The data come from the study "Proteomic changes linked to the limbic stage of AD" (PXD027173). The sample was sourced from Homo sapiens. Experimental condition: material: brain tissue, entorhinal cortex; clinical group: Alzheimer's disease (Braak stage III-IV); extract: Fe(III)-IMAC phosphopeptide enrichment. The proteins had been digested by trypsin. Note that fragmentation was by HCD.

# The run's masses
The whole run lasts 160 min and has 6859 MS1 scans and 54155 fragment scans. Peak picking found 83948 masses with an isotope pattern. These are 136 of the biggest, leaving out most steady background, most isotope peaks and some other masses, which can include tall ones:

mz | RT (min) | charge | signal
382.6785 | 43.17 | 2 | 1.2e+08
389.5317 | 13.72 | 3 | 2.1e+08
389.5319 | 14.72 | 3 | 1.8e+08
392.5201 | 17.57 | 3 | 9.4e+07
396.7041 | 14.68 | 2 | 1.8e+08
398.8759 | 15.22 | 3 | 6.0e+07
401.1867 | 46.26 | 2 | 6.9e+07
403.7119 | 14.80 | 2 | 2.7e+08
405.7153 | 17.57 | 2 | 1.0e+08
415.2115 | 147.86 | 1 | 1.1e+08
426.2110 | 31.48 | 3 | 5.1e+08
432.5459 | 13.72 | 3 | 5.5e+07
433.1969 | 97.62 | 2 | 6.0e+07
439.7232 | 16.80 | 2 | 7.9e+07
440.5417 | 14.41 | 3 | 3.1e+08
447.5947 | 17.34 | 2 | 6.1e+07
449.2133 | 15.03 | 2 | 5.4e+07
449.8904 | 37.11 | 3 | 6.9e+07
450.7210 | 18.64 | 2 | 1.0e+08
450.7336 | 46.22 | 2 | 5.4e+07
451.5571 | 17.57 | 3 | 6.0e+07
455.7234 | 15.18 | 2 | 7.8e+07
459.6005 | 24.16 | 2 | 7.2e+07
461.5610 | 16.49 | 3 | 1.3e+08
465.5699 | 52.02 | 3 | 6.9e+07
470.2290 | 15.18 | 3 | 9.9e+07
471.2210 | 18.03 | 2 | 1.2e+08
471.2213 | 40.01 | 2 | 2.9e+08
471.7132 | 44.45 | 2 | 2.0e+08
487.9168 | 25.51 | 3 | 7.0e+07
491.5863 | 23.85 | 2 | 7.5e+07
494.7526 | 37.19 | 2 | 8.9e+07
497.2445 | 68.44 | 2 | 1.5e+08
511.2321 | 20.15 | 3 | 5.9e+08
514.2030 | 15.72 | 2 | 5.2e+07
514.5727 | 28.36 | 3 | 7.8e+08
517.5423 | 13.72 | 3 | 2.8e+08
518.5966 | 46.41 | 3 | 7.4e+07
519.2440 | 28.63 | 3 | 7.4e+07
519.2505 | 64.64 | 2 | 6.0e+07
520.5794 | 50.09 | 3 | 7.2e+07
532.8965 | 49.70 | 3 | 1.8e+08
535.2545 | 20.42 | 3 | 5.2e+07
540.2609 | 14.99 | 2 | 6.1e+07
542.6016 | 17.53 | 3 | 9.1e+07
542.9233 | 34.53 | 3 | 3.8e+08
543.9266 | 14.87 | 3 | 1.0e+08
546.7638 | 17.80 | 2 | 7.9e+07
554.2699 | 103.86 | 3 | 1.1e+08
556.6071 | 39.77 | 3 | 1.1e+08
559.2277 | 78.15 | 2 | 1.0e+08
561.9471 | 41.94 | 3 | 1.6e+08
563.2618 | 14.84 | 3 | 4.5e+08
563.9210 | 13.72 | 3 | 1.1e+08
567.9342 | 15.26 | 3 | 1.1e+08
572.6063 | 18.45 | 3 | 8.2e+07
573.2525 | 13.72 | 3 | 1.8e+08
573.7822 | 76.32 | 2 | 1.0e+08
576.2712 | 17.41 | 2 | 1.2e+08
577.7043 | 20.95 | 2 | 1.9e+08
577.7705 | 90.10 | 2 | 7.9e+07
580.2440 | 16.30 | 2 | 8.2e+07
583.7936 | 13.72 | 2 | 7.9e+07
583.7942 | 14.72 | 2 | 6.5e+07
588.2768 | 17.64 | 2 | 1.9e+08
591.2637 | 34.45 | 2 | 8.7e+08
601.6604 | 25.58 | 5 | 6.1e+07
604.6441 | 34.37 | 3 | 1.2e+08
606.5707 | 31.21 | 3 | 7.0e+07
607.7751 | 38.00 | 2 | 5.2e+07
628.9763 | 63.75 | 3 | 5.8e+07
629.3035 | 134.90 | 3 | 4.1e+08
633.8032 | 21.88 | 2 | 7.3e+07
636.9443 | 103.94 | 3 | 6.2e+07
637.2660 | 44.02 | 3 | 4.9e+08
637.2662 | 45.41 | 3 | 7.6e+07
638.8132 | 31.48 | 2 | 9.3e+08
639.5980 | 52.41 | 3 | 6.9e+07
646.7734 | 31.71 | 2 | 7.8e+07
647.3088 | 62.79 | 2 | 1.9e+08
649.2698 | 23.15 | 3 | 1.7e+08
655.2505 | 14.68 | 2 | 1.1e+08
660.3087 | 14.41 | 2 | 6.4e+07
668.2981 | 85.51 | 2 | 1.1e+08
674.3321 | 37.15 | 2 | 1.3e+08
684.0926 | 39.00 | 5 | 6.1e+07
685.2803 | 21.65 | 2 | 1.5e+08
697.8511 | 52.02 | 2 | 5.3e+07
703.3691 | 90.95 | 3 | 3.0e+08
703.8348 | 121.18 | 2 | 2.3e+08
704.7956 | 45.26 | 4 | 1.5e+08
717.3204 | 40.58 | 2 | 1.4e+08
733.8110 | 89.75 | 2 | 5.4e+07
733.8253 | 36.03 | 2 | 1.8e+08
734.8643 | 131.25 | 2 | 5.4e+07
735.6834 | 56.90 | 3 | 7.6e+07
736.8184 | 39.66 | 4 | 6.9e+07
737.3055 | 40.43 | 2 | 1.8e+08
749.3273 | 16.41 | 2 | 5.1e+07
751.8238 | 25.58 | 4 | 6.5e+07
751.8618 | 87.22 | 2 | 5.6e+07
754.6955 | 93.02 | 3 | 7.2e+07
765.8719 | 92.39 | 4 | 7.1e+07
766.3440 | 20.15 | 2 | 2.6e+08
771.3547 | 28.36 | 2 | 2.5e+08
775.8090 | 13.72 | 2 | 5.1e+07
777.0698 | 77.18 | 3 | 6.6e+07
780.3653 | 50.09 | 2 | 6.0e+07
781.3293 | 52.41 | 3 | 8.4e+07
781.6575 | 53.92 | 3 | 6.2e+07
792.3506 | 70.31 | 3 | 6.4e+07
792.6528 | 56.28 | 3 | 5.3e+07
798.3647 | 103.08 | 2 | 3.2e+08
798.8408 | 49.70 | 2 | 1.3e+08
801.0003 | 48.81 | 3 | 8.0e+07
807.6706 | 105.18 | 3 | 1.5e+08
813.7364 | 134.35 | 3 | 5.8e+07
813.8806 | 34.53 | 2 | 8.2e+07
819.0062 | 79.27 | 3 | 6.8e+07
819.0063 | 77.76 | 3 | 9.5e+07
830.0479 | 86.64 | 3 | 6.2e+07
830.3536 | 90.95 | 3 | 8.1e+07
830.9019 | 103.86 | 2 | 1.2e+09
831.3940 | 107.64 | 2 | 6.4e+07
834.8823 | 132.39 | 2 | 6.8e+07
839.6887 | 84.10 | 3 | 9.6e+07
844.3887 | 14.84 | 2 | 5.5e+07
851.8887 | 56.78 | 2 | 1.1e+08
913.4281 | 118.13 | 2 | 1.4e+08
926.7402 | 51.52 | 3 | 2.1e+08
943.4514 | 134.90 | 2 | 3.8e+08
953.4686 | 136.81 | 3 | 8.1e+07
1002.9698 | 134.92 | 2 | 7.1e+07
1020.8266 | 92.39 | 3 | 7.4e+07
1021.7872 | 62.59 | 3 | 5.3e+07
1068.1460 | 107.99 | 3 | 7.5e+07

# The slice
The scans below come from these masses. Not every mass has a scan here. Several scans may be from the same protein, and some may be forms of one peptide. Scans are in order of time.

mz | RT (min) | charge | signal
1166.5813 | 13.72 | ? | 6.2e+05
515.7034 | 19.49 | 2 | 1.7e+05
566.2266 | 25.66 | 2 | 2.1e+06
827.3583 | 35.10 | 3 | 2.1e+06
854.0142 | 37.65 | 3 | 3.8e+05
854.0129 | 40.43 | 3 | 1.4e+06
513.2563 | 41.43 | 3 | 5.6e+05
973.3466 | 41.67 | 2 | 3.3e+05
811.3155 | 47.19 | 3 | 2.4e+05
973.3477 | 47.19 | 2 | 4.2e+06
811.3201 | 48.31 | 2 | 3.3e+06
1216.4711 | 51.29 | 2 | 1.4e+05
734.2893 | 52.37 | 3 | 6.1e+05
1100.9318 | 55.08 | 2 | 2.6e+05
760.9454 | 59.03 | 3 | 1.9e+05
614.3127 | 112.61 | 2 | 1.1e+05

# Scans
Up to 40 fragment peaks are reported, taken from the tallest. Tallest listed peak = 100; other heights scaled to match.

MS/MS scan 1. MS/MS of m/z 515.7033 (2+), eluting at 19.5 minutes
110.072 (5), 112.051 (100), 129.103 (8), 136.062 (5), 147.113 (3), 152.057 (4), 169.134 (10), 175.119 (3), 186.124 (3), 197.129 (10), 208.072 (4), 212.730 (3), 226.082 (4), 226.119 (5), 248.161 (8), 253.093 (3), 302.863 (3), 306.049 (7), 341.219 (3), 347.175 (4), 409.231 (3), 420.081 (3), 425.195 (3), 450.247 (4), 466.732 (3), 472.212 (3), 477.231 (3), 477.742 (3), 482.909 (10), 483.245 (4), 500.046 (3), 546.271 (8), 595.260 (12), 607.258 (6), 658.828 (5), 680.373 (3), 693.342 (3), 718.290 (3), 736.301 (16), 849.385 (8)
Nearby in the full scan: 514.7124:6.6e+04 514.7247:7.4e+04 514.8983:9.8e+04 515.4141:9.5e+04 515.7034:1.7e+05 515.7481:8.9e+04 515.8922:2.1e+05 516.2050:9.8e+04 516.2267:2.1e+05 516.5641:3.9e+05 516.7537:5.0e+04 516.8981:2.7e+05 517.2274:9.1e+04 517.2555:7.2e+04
Call: T(ph)IEDEDTK
Reliability: high, 99%
Competing matches: none
Protein: Calcium/calmodulin-dependent protein kinase type II subunit alpha (CAMK2A, Q9UQM7)
Matched peaks: 129.10 -> y1-H2O, 147.11 -> y1, 197.13 -> b2-H3PO4, 248.16 -> y2, 425.20 -> y7(2+), 607.26 -> y5, 718.29 -> y6-H2O, 736.30 -> y6, 849.39 -> y7

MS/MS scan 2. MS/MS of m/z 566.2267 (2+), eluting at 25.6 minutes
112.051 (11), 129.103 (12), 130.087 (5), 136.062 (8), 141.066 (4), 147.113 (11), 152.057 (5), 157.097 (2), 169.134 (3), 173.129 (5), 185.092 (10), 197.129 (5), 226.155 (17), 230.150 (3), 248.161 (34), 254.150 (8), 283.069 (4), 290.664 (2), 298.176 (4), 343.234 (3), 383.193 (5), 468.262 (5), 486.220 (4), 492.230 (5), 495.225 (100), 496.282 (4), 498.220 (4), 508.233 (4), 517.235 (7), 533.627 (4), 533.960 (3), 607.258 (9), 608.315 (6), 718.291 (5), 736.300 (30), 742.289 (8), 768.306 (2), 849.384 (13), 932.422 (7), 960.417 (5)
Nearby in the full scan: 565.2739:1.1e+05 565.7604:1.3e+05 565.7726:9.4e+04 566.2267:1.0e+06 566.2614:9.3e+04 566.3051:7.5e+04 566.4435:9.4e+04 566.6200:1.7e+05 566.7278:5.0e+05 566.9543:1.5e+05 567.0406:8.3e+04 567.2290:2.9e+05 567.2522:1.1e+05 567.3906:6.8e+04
Against scan 1, the neutral mass is about 101.05 Da heavier. Recurring here: scan 1's y1, y2, y5, y6 and y7.
Call: TT(ph)IEDEDTK
Reliability: medium, 75%
Competing matches: T(ph)TIEDEDTK (very low, 25%)
Protein: Calcium/calmodulin-dependent protein kinase type II subunit alpha (CAMK2A, Q9UQM7)
Matched peaks, assuming the first: 129.10 -> y1-H2O, 130.09 -> y1-NH3, 147.11 -> y1, 185.09 -> b2-H3PO4, 230.15 -> y2-H2O, 248.16 -> y2, 283.07 -> b2, 298.18 -> b3-H3PO4, 492.23 -> y4, 517.24 -> parent-H3PO4(2+), 607.26 -> y5, 718.29 -> y6-H2O, 736.30 -> y6, 849.38 -> y7, 932.42 -> y8-H3PO4

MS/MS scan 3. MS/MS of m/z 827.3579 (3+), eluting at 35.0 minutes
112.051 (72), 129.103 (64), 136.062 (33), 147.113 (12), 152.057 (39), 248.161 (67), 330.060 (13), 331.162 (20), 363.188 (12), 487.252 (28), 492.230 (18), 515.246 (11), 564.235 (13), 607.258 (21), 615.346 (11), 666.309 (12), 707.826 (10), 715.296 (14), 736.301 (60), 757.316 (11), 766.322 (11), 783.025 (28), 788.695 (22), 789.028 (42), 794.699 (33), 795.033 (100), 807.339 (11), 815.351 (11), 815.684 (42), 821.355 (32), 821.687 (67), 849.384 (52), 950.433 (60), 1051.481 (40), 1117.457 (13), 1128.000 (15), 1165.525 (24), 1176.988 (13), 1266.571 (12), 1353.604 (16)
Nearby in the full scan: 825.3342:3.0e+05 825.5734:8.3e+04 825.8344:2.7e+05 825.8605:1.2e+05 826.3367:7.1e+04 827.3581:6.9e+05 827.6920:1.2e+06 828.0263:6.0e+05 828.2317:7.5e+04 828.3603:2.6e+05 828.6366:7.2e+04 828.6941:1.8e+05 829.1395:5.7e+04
Relative to scan 1, the neutral mass is about 1449.66 Da heavier. The peaks in common include scan 1's y1, y2, y5, y6 and y7.
Call: KSDGVKES(ph)SESTNTTIEDEDTK
Reliability: medium, 65%
Competing matches: KSDGVKESS(ph)ESTNTTIEDEDTK (very low, 30%)
Protein: Calcium/calmodulin-dependent protein kinase type II subunit alpha (CAMK2A, Q9UQM7)
Matched peaks, assuming the first: 129.10 -> y1-H2O, 147.11 -> y1, 248.16 -> y2, 331.16 -> b3, 363.19 -> y3, 487.25 -> b5, 492.23 -> y4, 515.25 -> b10-H3PO4(2+), 564.24 -> b10(2+), 607.26 -> y5, 615.35 -> b6, 666.31 -> b13-H3PO4(2+), 715.30 -> b13(2+), 736.30 -> y6, 794.70 -> parent-H3PO4(3+), 807.34 -> b15-H2O(2+), 821.36 -> parent-H2O(3+), 821.69 -> parent-NH3(3+), 849.38 -> y7, 950.43 -> y8, 1051.48 -> y9, 1165.53 -> y10, 1266.57 -> y11, 1353.60 -> y12

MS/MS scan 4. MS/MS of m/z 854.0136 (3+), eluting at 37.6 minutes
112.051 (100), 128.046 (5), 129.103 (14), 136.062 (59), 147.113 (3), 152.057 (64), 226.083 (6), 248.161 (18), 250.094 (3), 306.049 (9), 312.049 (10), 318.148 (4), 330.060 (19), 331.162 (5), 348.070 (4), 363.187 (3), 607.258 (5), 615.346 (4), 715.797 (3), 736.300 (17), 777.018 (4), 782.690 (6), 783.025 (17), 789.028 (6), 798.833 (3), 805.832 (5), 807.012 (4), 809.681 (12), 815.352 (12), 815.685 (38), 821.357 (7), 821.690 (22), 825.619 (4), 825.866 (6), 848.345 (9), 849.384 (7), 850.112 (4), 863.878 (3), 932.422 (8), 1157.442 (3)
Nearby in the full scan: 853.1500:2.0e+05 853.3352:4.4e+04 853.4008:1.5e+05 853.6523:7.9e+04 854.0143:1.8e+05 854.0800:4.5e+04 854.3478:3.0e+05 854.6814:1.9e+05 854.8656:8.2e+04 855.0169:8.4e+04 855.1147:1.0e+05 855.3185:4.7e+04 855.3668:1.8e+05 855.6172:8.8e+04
Call: KSDGVKES(ph)SESTNTT(ph)IEDEDTK
Reliability: very low, 10%
Competing matches: KSDGVKESSES(ph)TNTT(ph)IEDEDTK (very low, 10%); KSDGVKESS(ph)ESTNTT(ph)IEDEDTK (very low, 10%); KSDGVKES(ph)SES(ph)TNTTIEDEDTK (very low, 5%)
Protein: Calcium/calmodulin-dependent protein kinase type II subunit alpha (CAMK2A, Q9UQM7), if the peptide is right
Matched peaks, assuming the first: 129.10 -> y1-H2O, 147.11 -> y1, 248.16 -> y2, 331.16 -> b3, 363.19 -> y3, 607.26 -> y5, 615.35 -> b6, 736.30 -> y6, 821.36 -> parent-H3PO4(3+), 848.35 -> parent-NH3(3+), 849.38 -> y7, 863.88 -> b16-H3PO4(2+), 932.42 -> y8-H3PO4

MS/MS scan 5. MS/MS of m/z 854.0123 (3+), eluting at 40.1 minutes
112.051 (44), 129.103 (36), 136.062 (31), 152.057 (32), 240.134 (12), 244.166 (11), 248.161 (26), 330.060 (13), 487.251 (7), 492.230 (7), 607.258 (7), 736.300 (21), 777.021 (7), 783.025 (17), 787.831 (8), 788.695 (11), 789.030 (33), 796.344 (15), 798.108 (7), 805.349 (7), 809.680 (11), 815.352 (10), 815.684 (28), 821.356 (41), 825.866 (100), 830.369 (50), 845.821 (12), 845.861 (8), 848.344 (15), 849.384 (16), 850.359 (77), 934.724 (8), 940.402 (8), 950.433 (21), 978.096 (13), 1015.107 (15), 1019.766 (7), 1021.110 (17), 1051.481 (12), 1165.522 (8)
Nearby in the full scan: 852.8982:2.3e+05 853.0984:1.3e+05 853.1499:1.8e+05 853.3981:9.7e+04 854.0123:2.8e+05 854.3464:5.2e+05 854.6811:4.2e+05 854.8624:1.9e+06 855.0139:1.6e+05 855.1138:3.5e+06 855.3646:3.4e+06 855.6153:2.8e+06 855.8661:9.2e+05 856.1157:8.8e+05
Call: KSDGVKESS(ph)ES(ph)TNTTIEDEDTK
Reliability: very low, 25%
Competing matches: KSDGVKES(ph)S(ph)ESTNTTIEDEDTK (very low, 20%); KSDGVKES(ph)SES(ph)TNTTIEDEDTK (very low, 20%); KSDGVKESS(ph)EST(ph)NTTIEDEDTK (very low, 5%)
Protein: Calcium/calmodulin-dependent protein kinase type II subunit alpha (CAMK2A, Q9UQM7), if the peptide is right
Matched peaks, assuming the first: 129.10 -> y1-H2O, 248.16 -> y2, 487.25 -> b5, 492.23 -> y4, 607.26 -> y5, 736.30 -> y6, 821.36 -> parent-H3PO4(3+), 848.34 -> parent-NH3(3+), 849.38 -> y7, 950.43 -> y8, 1051.48 -> y9, 1165.52 -> y10

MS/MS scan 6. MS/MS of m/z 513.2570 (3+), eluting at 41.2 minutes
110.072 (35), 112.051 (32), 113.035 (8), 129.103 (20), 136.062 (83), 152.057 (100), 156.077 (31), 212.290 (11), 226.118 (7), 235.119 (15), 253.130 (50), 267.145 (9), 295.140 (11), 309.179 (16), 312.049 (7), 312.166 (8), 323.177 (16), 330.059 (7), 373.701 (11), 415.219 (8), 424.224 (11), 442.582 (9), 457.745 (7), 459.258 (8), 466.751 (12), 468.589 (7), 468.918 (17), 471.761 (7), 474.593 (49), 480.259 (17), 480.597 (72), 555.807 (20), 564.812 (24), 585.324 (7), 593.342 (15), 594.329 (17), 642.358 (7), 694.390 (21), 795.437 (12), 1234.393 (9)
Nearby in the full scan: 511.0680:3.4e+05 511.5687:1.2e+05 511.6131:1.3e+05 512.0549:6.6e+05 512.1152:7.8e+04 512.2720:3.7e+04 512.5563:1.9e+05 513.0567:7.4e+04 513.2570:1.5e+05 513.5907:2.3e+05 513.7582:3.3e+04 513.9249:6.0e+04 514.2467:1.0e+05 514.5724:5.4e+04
Call: NS(ph)KPVHTTILNPH
Reliability: high, 99%
Competing matches: none
Protein: Calcium/calmodulin-dependent protein kinase type II subunit alpha (CAMK2A, Q9UQM7)
Matched peaks: 110.07 -> H immonium, 156.08 -> y1, 235.12 -> y2-H2O, 253.13 -> y2, 312.17 -> b3-H3PO4, 323.18 -> b6-H3PO4(2+), 373.70 -> b7-H3PO4(2+), 424.22 -> b8-H3PO4(2+), 457.75 -> y8-H2O(2+), 466.75 -> y8(2+), 480.26 -> y4, 480.60 -> parent-H3PO4(3+), 555.81 -> y10-H2O(2+), 564.81 -> y10(2+), 593.34 -> y5, 594.33 -> b11-H3PO4(2+), 694.39 -> y6, 795.44 -> y7

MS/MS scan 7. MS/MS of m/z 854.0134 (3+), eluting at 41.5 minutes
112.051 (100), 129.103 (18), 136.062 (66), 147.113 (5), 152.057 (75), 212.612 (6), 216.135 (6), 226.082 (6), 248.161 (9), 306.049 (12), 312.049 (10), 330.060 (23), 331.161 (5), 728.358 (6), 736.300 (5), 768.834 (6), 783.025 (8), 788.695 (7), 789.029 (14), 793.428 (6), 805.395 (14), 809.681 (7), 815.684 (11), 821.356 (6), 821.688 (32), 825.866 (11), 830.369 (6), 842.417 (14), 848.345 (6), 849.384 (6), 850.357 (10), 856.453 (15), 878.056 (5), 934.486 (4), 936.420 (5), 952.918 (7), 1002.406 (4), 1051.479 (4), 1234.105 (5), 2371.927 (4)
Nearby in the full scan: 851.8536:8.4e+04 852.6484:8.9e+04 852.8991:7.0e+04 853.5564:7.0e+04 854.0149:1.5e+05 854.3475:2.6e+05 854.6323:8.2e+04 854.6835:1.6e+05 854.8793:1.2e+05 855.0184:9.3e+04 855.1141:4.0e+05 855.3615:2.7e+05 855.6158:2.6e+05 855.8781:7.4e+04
Call: KSDGVKESS(ph)ES(ph)TNTTIEDEDTK
Reliability: very low, 20%
Competing matches: KSDGVKES(ph)SES(ph)TNTTIEDEDTK (very low, 15%); KSDGVKES(ph)S(ph)ESTNTTIEDEDTK (very low, 15%); KSDGVKESSES(ph)T(ph)NTTIEDEDTK (very low, 10%)
Protein: Calcium/calmodulin-dependent protein kinase type II subunit alpha (CAMK2A, Q9UQM7), if the peptide is right
Matched peaks, assuming the first: 129.10 -> y1-H2O, 147.11 -> y1, 216.14 -> b2, 248.16 -> y2, 331.16 -> b3, 736.30 -> y6, 821.36 -> parent-H3PO4(3+), 848.35 -> parent-NH3(3+), 849.38 -> y7, 1051.48 -> y9

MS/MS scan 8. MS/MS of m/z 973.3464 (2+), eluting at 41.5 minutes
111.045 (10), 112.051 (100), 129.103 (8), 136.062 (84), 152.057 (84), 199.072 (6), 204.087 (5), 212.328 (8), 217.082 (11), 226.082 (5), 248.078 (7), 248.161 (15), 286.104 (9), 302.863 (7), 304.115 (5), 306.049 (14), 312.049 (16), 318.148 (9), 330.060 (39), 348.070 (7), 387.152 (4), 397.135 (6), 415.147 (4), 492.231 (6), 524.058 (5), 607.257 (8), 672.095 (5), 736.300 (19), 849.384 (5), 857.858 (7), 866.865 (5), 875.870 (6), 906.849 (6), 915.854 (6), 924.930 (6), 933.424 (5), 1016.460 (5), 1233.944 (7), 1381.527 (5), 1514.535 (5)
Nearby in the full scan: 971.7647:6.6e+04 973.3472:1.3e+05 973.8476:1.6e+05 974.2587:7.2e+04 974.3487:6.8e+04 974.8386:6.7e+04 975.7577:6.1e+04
Call: ESSES(ph)TNT(ph)TIEDEDTK
Reliability: very low, 30%
Competing matches: ESSES(ph)TNTT(ph)IEDEDTK (very low, 15%); ESSEST(ph)NT(ph)TIEDEDTK (very low, 10%); ESSES(ph)T(ph)NTTIEDEDTK (very low, 10%)
Protein: Calcium/calmodulin-dependent protein kinase type II subunit alpha (CAMK2A, Q9UQM7), if the peptide is right
Matched peaks, assuming the first: 129.10 -> y1-H2O, 199.07 -> b2-H2O, 217.08 -> b2, 248.16 -> y2, 286.10 -> b3-H2O, 304.12 -> b3, 415.15 -> b4-H2O, 492.23 -> y4, 607.26 -> y5, 736.30 -> y6, 849.38 -> y7

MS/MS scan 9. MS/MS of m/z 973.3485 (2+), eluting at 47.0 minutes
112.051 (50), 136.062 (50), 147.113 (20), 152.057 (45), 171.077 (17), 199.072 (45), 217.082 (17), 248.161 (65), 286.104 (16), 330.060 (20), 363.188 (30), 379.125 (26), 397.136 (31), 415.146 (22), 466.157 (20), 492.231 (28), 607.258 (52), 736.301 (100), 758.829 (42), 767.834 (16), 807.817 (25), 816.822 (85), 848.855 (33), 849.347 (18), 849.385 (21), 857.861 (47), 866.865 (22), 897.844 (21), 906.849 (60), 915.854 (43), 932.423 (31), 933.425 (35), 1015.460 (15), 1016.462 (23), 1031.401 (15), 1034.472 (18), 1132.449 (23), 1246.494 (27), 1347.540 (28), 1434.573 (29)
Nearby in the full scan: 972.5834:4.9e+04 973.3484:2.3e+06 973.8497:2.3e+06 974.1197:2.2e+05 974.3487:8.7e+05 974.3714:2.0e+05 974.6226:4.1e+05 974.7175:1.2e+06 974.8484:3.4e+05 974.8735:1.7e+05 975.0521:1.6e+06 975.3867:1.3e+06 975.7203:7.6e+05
Call: ESSES(ph)TNTT(ph)IEDEDTK
Reliability: very low, 35%
Competing matches: ESSEST(ph)NTT(ph)IEDEDTK (very low, 15%); ESS(ph)ESTNTT(ph)IEDEDTK (very low, 15%); ESSES(ph)TNT(ph)TIEDEDTK (very low, 10%)
Protein: Calcium/calmodulin-dependent protein kinase type II subunit alpha (CAMK2A, Q9UQM7), if the peptide is right
Matched peaks, assuming the first: 147.11 -> y1, 199.07 -> b2-H2O, 217.08 -> b2, 248.16 -> y2, 286.10 -> b3-H2O, 363.19 -> y3, 415.15 -> b4-H2O, 492.23 -> y4, 607.26 -> y5, 736.30 -> y6, 849.39 -> y7, 932.42 -> y8-H3PO4, 933.43 -> y8-H3PO4 isotope

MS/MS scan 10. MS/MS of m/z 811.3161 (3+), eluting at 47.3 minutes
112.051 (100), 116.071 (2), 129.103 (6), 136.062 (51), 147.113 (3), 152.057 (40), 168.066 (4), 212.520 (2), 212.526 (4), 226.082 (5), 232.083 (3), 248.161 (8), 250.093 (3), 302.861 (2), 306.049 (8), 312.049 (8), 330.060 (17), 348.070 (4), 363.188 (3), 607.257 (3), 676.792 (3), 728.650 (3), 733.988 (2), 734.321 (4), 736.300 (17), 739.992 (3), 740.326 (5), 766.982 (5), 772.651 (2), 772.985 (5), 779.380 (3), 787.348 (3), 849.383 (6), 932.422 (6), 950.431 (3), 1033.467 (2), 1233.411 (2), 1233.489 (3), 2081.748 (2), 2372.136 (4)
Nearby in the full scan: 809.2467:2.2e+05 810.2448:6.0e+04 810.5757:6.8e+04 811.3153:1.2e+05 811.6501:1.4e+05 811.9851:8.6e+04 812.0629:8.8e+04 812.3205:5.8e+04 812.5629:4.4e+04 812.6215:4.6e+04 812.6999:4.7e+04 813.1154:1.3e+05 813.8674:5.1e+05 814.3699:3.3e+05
Call: S(ph)DGVKESSES(ph)TNTTIEDEDTK
Reliability: very low, 15%
Competing matches: SDGVKES(ph)SES(ph)TNTTIEDEDTK (very low, 10%); S(ph)DGVKESS(ph)ESTNTTIEDEDTK (very low, 10%); S(ph)DGVKES(ph)SESTNTTIEDEDTK (very low, 5%)
Protein: Calcium/calmodulin-dependent protein kinase type II subunit alpha (CAMK2A, Q9UQM7), if the peptide is right
Matched peaks, assuming the first: 116.07 -> y2-NH3(2+), 129.10 -> y1-H2O, 147.11 -> y1, 248.16 -> y2, 363.19 -> y3, 607.26 -> y5, 736.30 -> y6, 849.38 -> y7, 932.42 -> y8-H2O, 950.43 -> y8, 1033.47 -> y9-H2O

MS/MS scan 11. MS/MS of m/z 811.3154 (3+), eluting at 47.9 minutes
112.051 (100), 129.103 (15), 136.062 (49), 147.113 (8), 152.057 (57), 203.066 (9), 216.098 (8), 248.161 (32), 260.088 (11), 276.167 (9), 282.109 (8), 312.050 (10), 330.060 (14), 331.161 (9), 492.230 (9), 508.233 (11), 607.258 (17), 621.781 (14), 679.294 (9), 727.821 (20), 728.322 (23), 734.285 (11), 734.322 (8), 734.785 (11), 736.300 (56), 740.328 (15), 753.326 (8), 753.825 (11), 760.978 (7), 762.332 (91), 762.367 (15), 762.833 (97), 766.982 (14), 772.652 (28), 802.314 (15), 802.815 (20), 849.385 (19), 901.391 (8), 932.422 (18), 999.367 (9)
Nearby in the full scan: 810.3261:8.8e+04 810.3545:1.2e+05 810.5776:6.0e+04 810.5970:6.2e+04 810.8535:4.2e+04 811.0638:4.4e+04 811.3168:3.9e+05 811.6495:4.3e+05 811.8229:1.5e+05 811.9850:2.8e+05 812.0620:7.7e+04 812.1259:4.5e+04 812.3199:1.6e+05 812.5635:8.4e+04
Call: SDGVKES(ph)SESTNTT(ph)IEDEDTK
Reliability: very low, 35%
Competing matches: SDGVKESS(ph)ESTNTT(ph)IEDEDTK (very low, 15%); SDGVKES(ph)SESTNT(ph)TIEDEDTK (very low, 10%); SDGVKES(ph)SES(ph)TNTTIEDEDTK (very low, 5%)
Protein: Calcium/calmodulin-dependent protein kinase type II subunit alpha (CAMK2A, Q9UQM7), if the peptide is right
Matched peaks, assuming the first: 129.10 -> y1-H2O, 147.11 -> y1, 203.07 -> b2, 248.16 -> y2, 260.09 -> b3, 492.23 -> y4, 607.26 -> y5, 736.30 -> y6, 849.39 -> y7, 901.39 -> b9-H3PO4, 932.42 -> y8-H3PO4, 999.37 -> b9

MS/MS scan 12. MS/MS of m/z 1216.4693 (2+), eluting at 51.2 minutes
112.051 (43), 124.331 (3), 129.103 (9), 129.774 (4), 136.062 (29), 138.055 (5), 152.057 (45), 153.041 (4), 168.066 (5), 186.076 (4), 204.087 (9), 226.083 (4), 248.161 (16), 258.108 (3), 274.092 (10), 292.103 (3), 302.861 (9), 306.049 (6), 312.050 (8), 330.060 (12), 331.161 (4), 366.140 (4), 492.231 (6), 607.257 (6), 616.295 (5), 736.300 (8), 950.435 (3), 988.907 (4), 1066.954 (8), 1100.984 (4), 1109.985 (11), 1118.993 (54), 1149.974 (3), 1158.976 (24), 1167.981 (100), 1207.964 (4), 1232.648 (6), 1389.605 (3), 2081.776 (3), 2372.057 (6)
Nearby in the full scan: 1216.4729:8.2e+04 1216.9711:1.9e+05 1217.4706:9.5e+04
Call: SDGVKES(ph)SES(ph)TNTTIEDEDTK
Reliability: very low, 10%
Competing matches: SDGVKES(ph)SESTNT(ph)TIEDEDTK (very low, 10%); SDGVKESS(ph)ES(ph)TNTTIEDEDTK (very low, 10%); SDGVKES(ph)S(ph)ESTNTTIEDEDTK (very low, 10%)
Protein: Calcium/calmodulin-dependent protein kinase type II subunit alpha (CAMK2A, Q9UQM7), if the peptide is right
Matched peaks, assuming the first: 129.10 -> y1-H2O, 248.16 -> y2, 492.23 -> y4, 607.26 -> y5, 616.30 -> b6, 736.30 -> y6, 950.44 -> y8, 1207.96 -> parent-NH3(2+)

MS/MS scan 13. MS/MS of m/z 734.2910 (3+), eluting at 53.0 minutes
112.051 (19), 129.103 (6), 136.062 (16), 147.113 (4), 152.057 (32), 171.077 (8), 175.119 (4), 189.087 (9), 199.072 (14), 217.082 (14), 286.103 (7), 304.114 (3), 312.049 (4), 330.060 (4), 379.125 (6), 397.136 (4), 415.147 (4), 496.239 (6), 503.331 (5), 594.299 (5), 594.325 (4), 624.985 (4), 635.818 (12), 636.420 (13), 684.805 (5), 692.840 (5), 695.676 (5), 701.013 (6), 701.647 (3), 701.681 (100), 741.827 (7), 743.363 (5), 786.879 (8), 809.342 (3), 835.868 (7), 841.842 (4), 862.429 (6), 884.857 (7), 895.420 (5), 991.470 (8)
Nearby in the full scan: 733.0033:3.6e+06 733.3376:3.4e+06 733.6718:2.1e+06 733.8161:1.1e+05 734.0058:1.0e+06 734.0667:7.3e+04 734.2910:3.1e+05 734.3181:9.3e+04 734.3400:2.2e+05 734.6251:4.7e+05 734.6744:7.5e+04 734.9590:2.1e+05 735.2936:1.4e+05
Call: ESSESTNT(ph)T(ph)IEDEDTKVR
Reliability: high, 98%
Competing matches: none
Protein: Calcium/calmodulin-dependent protein kinase type II subunit alpha (CAMK2A, Q9UQM7)
Matched peaks: 175.12 -> y1, 189.09 -> a2, 199.07 -> b2-H2O, 217.08 -> b2, 286.10 -> b3-H2O, 304.11 -> b3, 415.15 -> b4-H2O, 496.24 -> y8(2+), 503.33 -> y4, 594.30 -> y10-H3PO4(2+), 684.81 -> y11-H3PO4(2+), 741.83 -> y12-H3PO4(2+), 835.87 -> y14-H3PO4(2+), 862.43 -> y7, 884.86 -> y14(2+), 991.47 -> y8

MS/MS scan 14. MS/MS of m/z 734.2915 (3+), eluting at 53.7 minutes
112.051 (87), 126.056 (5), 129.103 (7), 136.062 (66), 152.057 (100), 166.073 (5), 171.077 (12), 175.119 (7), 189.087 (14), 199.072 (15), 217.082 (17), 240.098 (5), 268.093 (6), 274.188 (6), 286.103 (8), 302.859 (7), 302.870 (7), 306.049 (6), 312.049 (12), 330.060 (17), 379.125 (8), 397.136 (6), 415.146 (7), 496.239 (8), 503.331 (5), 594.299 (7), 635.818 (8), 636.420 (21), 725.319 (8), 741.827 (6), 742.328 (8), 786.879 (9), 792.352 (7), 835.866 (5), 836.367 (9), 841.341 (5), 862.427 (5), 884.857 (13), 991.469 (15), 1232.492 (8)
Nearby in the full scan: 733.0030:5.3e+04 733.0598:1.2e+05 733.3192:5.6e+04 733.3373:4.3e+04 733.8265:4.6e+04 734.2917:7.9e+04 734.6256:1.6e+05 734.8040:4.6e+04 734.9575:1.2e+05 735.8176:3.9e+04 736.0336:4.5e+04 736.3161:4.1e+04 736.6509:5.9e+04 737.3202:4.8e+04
The same precursor as scan 13. The peaks in common include that scan's b2, y1, y4, y7, y8, y8(2+) and y14(2+).
Call: ESSESTNT(ph)T(ph)IEDEDTKVR
Reliability: fairly high, 85%
Competing matches: ESSEST(ph)NTT(ph)IEDEDTKVR (very low, 10%)
Protein: Calcium/calmodulin-dependent protein kinase type II subunit alpha (CAMK2A, Q9UQM7)
Matched peaks, assuming the first: 175.12 -> y1, 189.09 -> a2, 199.07 -> b2-H2O, 217.08 -> b2, 274.19 -> y2, 286.10 -> b3-H2O, 415.15 -> b4-H2O, 496.24 -> y8(2+), 503.33 -> y4, 594.30 -> y10-H3PO4(2+), 741.83 -> y12-H3PO4(2+), 742.33 -> y12-H3PO4(2+) isotope, 792.35 -> y13-H3PO4(2+), 835.87 -> y14-H3PO4(2+), 841.34 -> y13(2+), 862.43 -> y7, 884.86 -> y14(2+), 991.47 -> y8

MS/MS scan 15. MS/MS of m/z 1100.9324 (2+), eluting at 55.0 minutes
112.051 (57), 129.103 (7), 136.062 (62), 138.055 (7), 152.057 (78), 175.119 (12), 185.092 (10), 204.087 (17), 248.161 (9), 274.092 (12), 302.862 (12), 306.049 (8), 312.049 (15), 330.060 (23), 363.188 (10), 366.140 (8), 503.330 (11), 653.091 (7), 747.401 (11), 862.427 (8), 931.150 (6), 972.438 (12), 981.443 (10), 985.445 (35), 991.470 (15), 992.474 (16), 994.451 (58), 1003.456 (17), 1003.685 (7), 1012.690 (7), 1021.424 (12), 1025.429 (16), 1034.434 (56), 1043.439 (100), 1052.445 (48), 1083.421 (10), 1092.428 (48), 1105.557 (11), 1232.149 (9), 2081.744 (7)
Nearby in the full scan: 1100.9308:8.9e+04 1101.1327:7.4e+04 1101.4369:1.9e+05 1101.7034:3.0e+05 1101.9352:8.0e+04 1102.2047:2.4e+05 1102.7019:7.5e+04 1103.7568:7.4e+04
Call: ES(ph)SESTNTT(ph)IEDEDTKVR
Reliability: very low, 10%
Competing matches: ESS(ph)ESTNTT(ph)IEDEDTKVR (very low, 10%); ESSES(ph)TNTT(ph)IEDEDTKVR (very low, 10%); ES(ph)SES(ph)TNTTIEDEDTKVR (very low, 5%)
Protein: Calcium/calmodulin-dependent protein kinase type II subunit alpha (CAMK2A, Q9UQM7), if the peptide is right
Matched peaks, assuming the first: 175.12 -> y1, 503.33 -> y4, 747.40 -> y6, 862.43 -> y7, 991.47 -> y8, 992.47 -> y8 isotope, 1092.43 -> parent-NH3(2+)

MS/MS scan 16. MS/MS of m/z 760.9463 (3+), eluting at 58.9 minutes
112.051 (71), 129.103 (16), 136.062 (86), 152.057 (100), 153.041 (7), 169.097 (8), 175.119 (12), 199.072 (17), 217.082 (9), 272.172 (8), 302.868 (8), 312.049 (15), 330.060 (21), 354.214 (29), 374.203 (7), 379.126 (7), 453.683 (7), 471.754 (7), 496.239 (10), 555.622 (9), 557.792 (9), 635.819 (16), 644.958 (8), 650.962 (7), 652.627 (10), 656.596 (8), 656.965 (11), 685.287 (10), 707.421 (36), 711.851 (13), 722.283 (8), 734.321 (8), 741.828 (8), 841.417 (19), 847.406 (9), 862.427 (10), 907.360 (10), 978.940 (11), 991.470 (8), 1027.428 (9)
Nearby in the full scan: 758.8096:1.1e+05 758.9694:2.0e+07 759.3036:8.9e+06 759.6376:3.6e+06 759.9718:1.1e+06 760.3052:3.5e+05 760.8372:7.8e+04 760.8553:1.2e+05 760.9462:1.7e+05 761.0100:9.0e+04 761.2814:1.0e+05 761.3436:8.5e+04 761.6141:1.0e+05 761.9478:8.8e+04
Call: ESSES(ph)TNT(ph)T(ph)IEDEDTKVR
Reliability: very low, 25%
Competing matches: ESS(ph)ESTNT(ph)T(ph)IEDEDTKVR (very low, 20%); ESSEST(ph)NT(ph)T(ph)IEDEDTKVR (very low, 10%)
Protein: Calcium/calmodulin-dependent protein kinase type II subunit alpha (CAMK2A, Q9UQM7), if the peptide is right
Matched peaks, assuming the first: 175.12 -> y1, 199.07 -> b2-H2O, 217.08 -> b2, 374.20 -> y6(2+), 496.24 -> y8(2+), 741.83 -> y12-H3PO4(2+), 862.43 -> y7, 991.47 -> y8

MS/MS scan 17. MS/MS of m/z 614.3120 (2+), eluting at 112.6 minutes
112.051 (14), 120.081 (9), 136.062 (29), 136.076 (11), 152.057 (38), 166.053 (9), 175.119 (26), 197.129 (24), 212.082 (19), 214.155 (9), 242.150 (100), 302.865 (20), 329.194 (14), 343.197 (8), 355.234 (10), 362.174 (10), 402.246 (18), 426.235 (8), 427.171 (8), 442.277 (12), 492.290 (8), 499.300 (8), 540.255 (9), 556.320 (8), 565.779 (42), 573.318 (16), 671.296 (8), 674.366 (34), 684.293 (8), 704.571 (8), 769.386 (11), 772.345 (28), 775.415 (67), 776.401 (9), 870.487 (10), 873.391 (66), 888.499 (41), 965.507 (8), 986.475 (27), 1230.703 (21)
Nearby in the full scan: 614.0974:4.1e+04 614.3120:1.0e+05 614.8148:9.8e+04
Call: GAILTTMLAT(ph)R
Reliability: high, 99%
Competing matches: none
Protein: Calcium/calmodulin-dependent protein kinase type II subunit alpha (CAMK2A, Q9UQM7) (or a close relative)
Matched peaks: 175.12 -> y1, 214.16 -> a3, 242.15 -> b3, 329.19 -> y3-H3PO4, 355.23 -> b4, 427.17 -> y3, 442.28 -> y4-H3PO4, 540.26 -> y4, 573.32 -> y5-H3PO4, 671.30 -> y5, 674.37 -> y6-H3PO4, 772.35 -> y6, 775.42 -> y7-H3PO4, 873.39 -> y7, 888.50 -> y8-H3PO4, 986.48 -> y8

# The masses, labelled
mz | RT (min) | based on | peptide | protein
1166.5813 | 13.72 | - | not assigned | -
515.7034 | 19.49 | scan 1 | T(ph)IEDEDTK | CAMK2A
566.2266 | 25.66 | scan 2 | TT(ph)IEDEDTK (site uncertain) | CAMK2A
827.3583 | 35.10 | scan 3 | KSDGVKES(ph)SESTNTTIEDEDTK (site uncertain) | CAMK2A
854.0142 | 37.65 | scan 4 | KSDGVKES(ph)SESTNTT(ph)IEDEDTK (only a guess) | CAMK2A, if the peptide is right
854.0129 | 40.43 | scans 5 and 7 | KSDGVKESS(ph)ES(ph)TNTTIEDEDTK (only a guess) | CAMK2A, if the peptide is right
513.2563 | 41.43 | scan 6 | NS(ph)KPVHTTILNPH | CAMK2A
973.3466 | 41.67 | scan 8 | ESSES(ph)TNT(ph)TIEDEDTK (only a guess) | CAMK2A, if the peptide is right
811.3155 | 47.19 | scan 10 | S(ph)DGVKESSES(ph)TNTTIEDEDTK (only a guess) | CAMK2A, if the peptide is right
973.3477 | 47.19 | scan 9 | ESSES(ph)TNTT(ph)IEDEDTK (only a guess) | CAMK2A, if the peptide is right
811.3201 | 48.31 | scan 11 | SDGVKES(ph)SESTNTT(ph)IEDEDTK (only a guess) | CAMK2A, if the peptide is right
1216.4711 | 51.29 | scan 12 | SDGVKES(ph)SES(ph)TNTTIEDEDTK (only a guess) | CAMK2A, if the peptide is right
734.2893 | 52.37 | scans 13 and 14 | ESSESTNT(ph)T(ph)IEDEDTKVR | CAMK2A
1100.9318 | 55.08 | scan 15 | ES(ph)SESTNTT(ph)IEDEDTKVR (only a guess) | CAMK2A, if the peptide is right
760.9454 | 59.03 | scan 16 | ESSES(ph)TNT(ph)T(ph)IEDEDTKVR (only a guess) | CAMK2A, if the peptide is right
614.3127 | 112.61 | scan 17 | GAILTTMLAT(ph)R | CAMK2A (or a close relative)

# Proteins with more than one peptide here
- Scans 1, 2, 3, 6, 13, 14 and 17: 6 peptides of Calcium/calmodulin-dependent protein kinase type II subunit alpha (CAMK2A, Q9UQM7). These scans cover residues 301-311, 323-346 and 406-418 of its 478 residues. 1 of the peptides could also come from a close relative. Scans 4, 5, 7, 8, 9, 10, 11, 12, 15 and 16 may belong here too.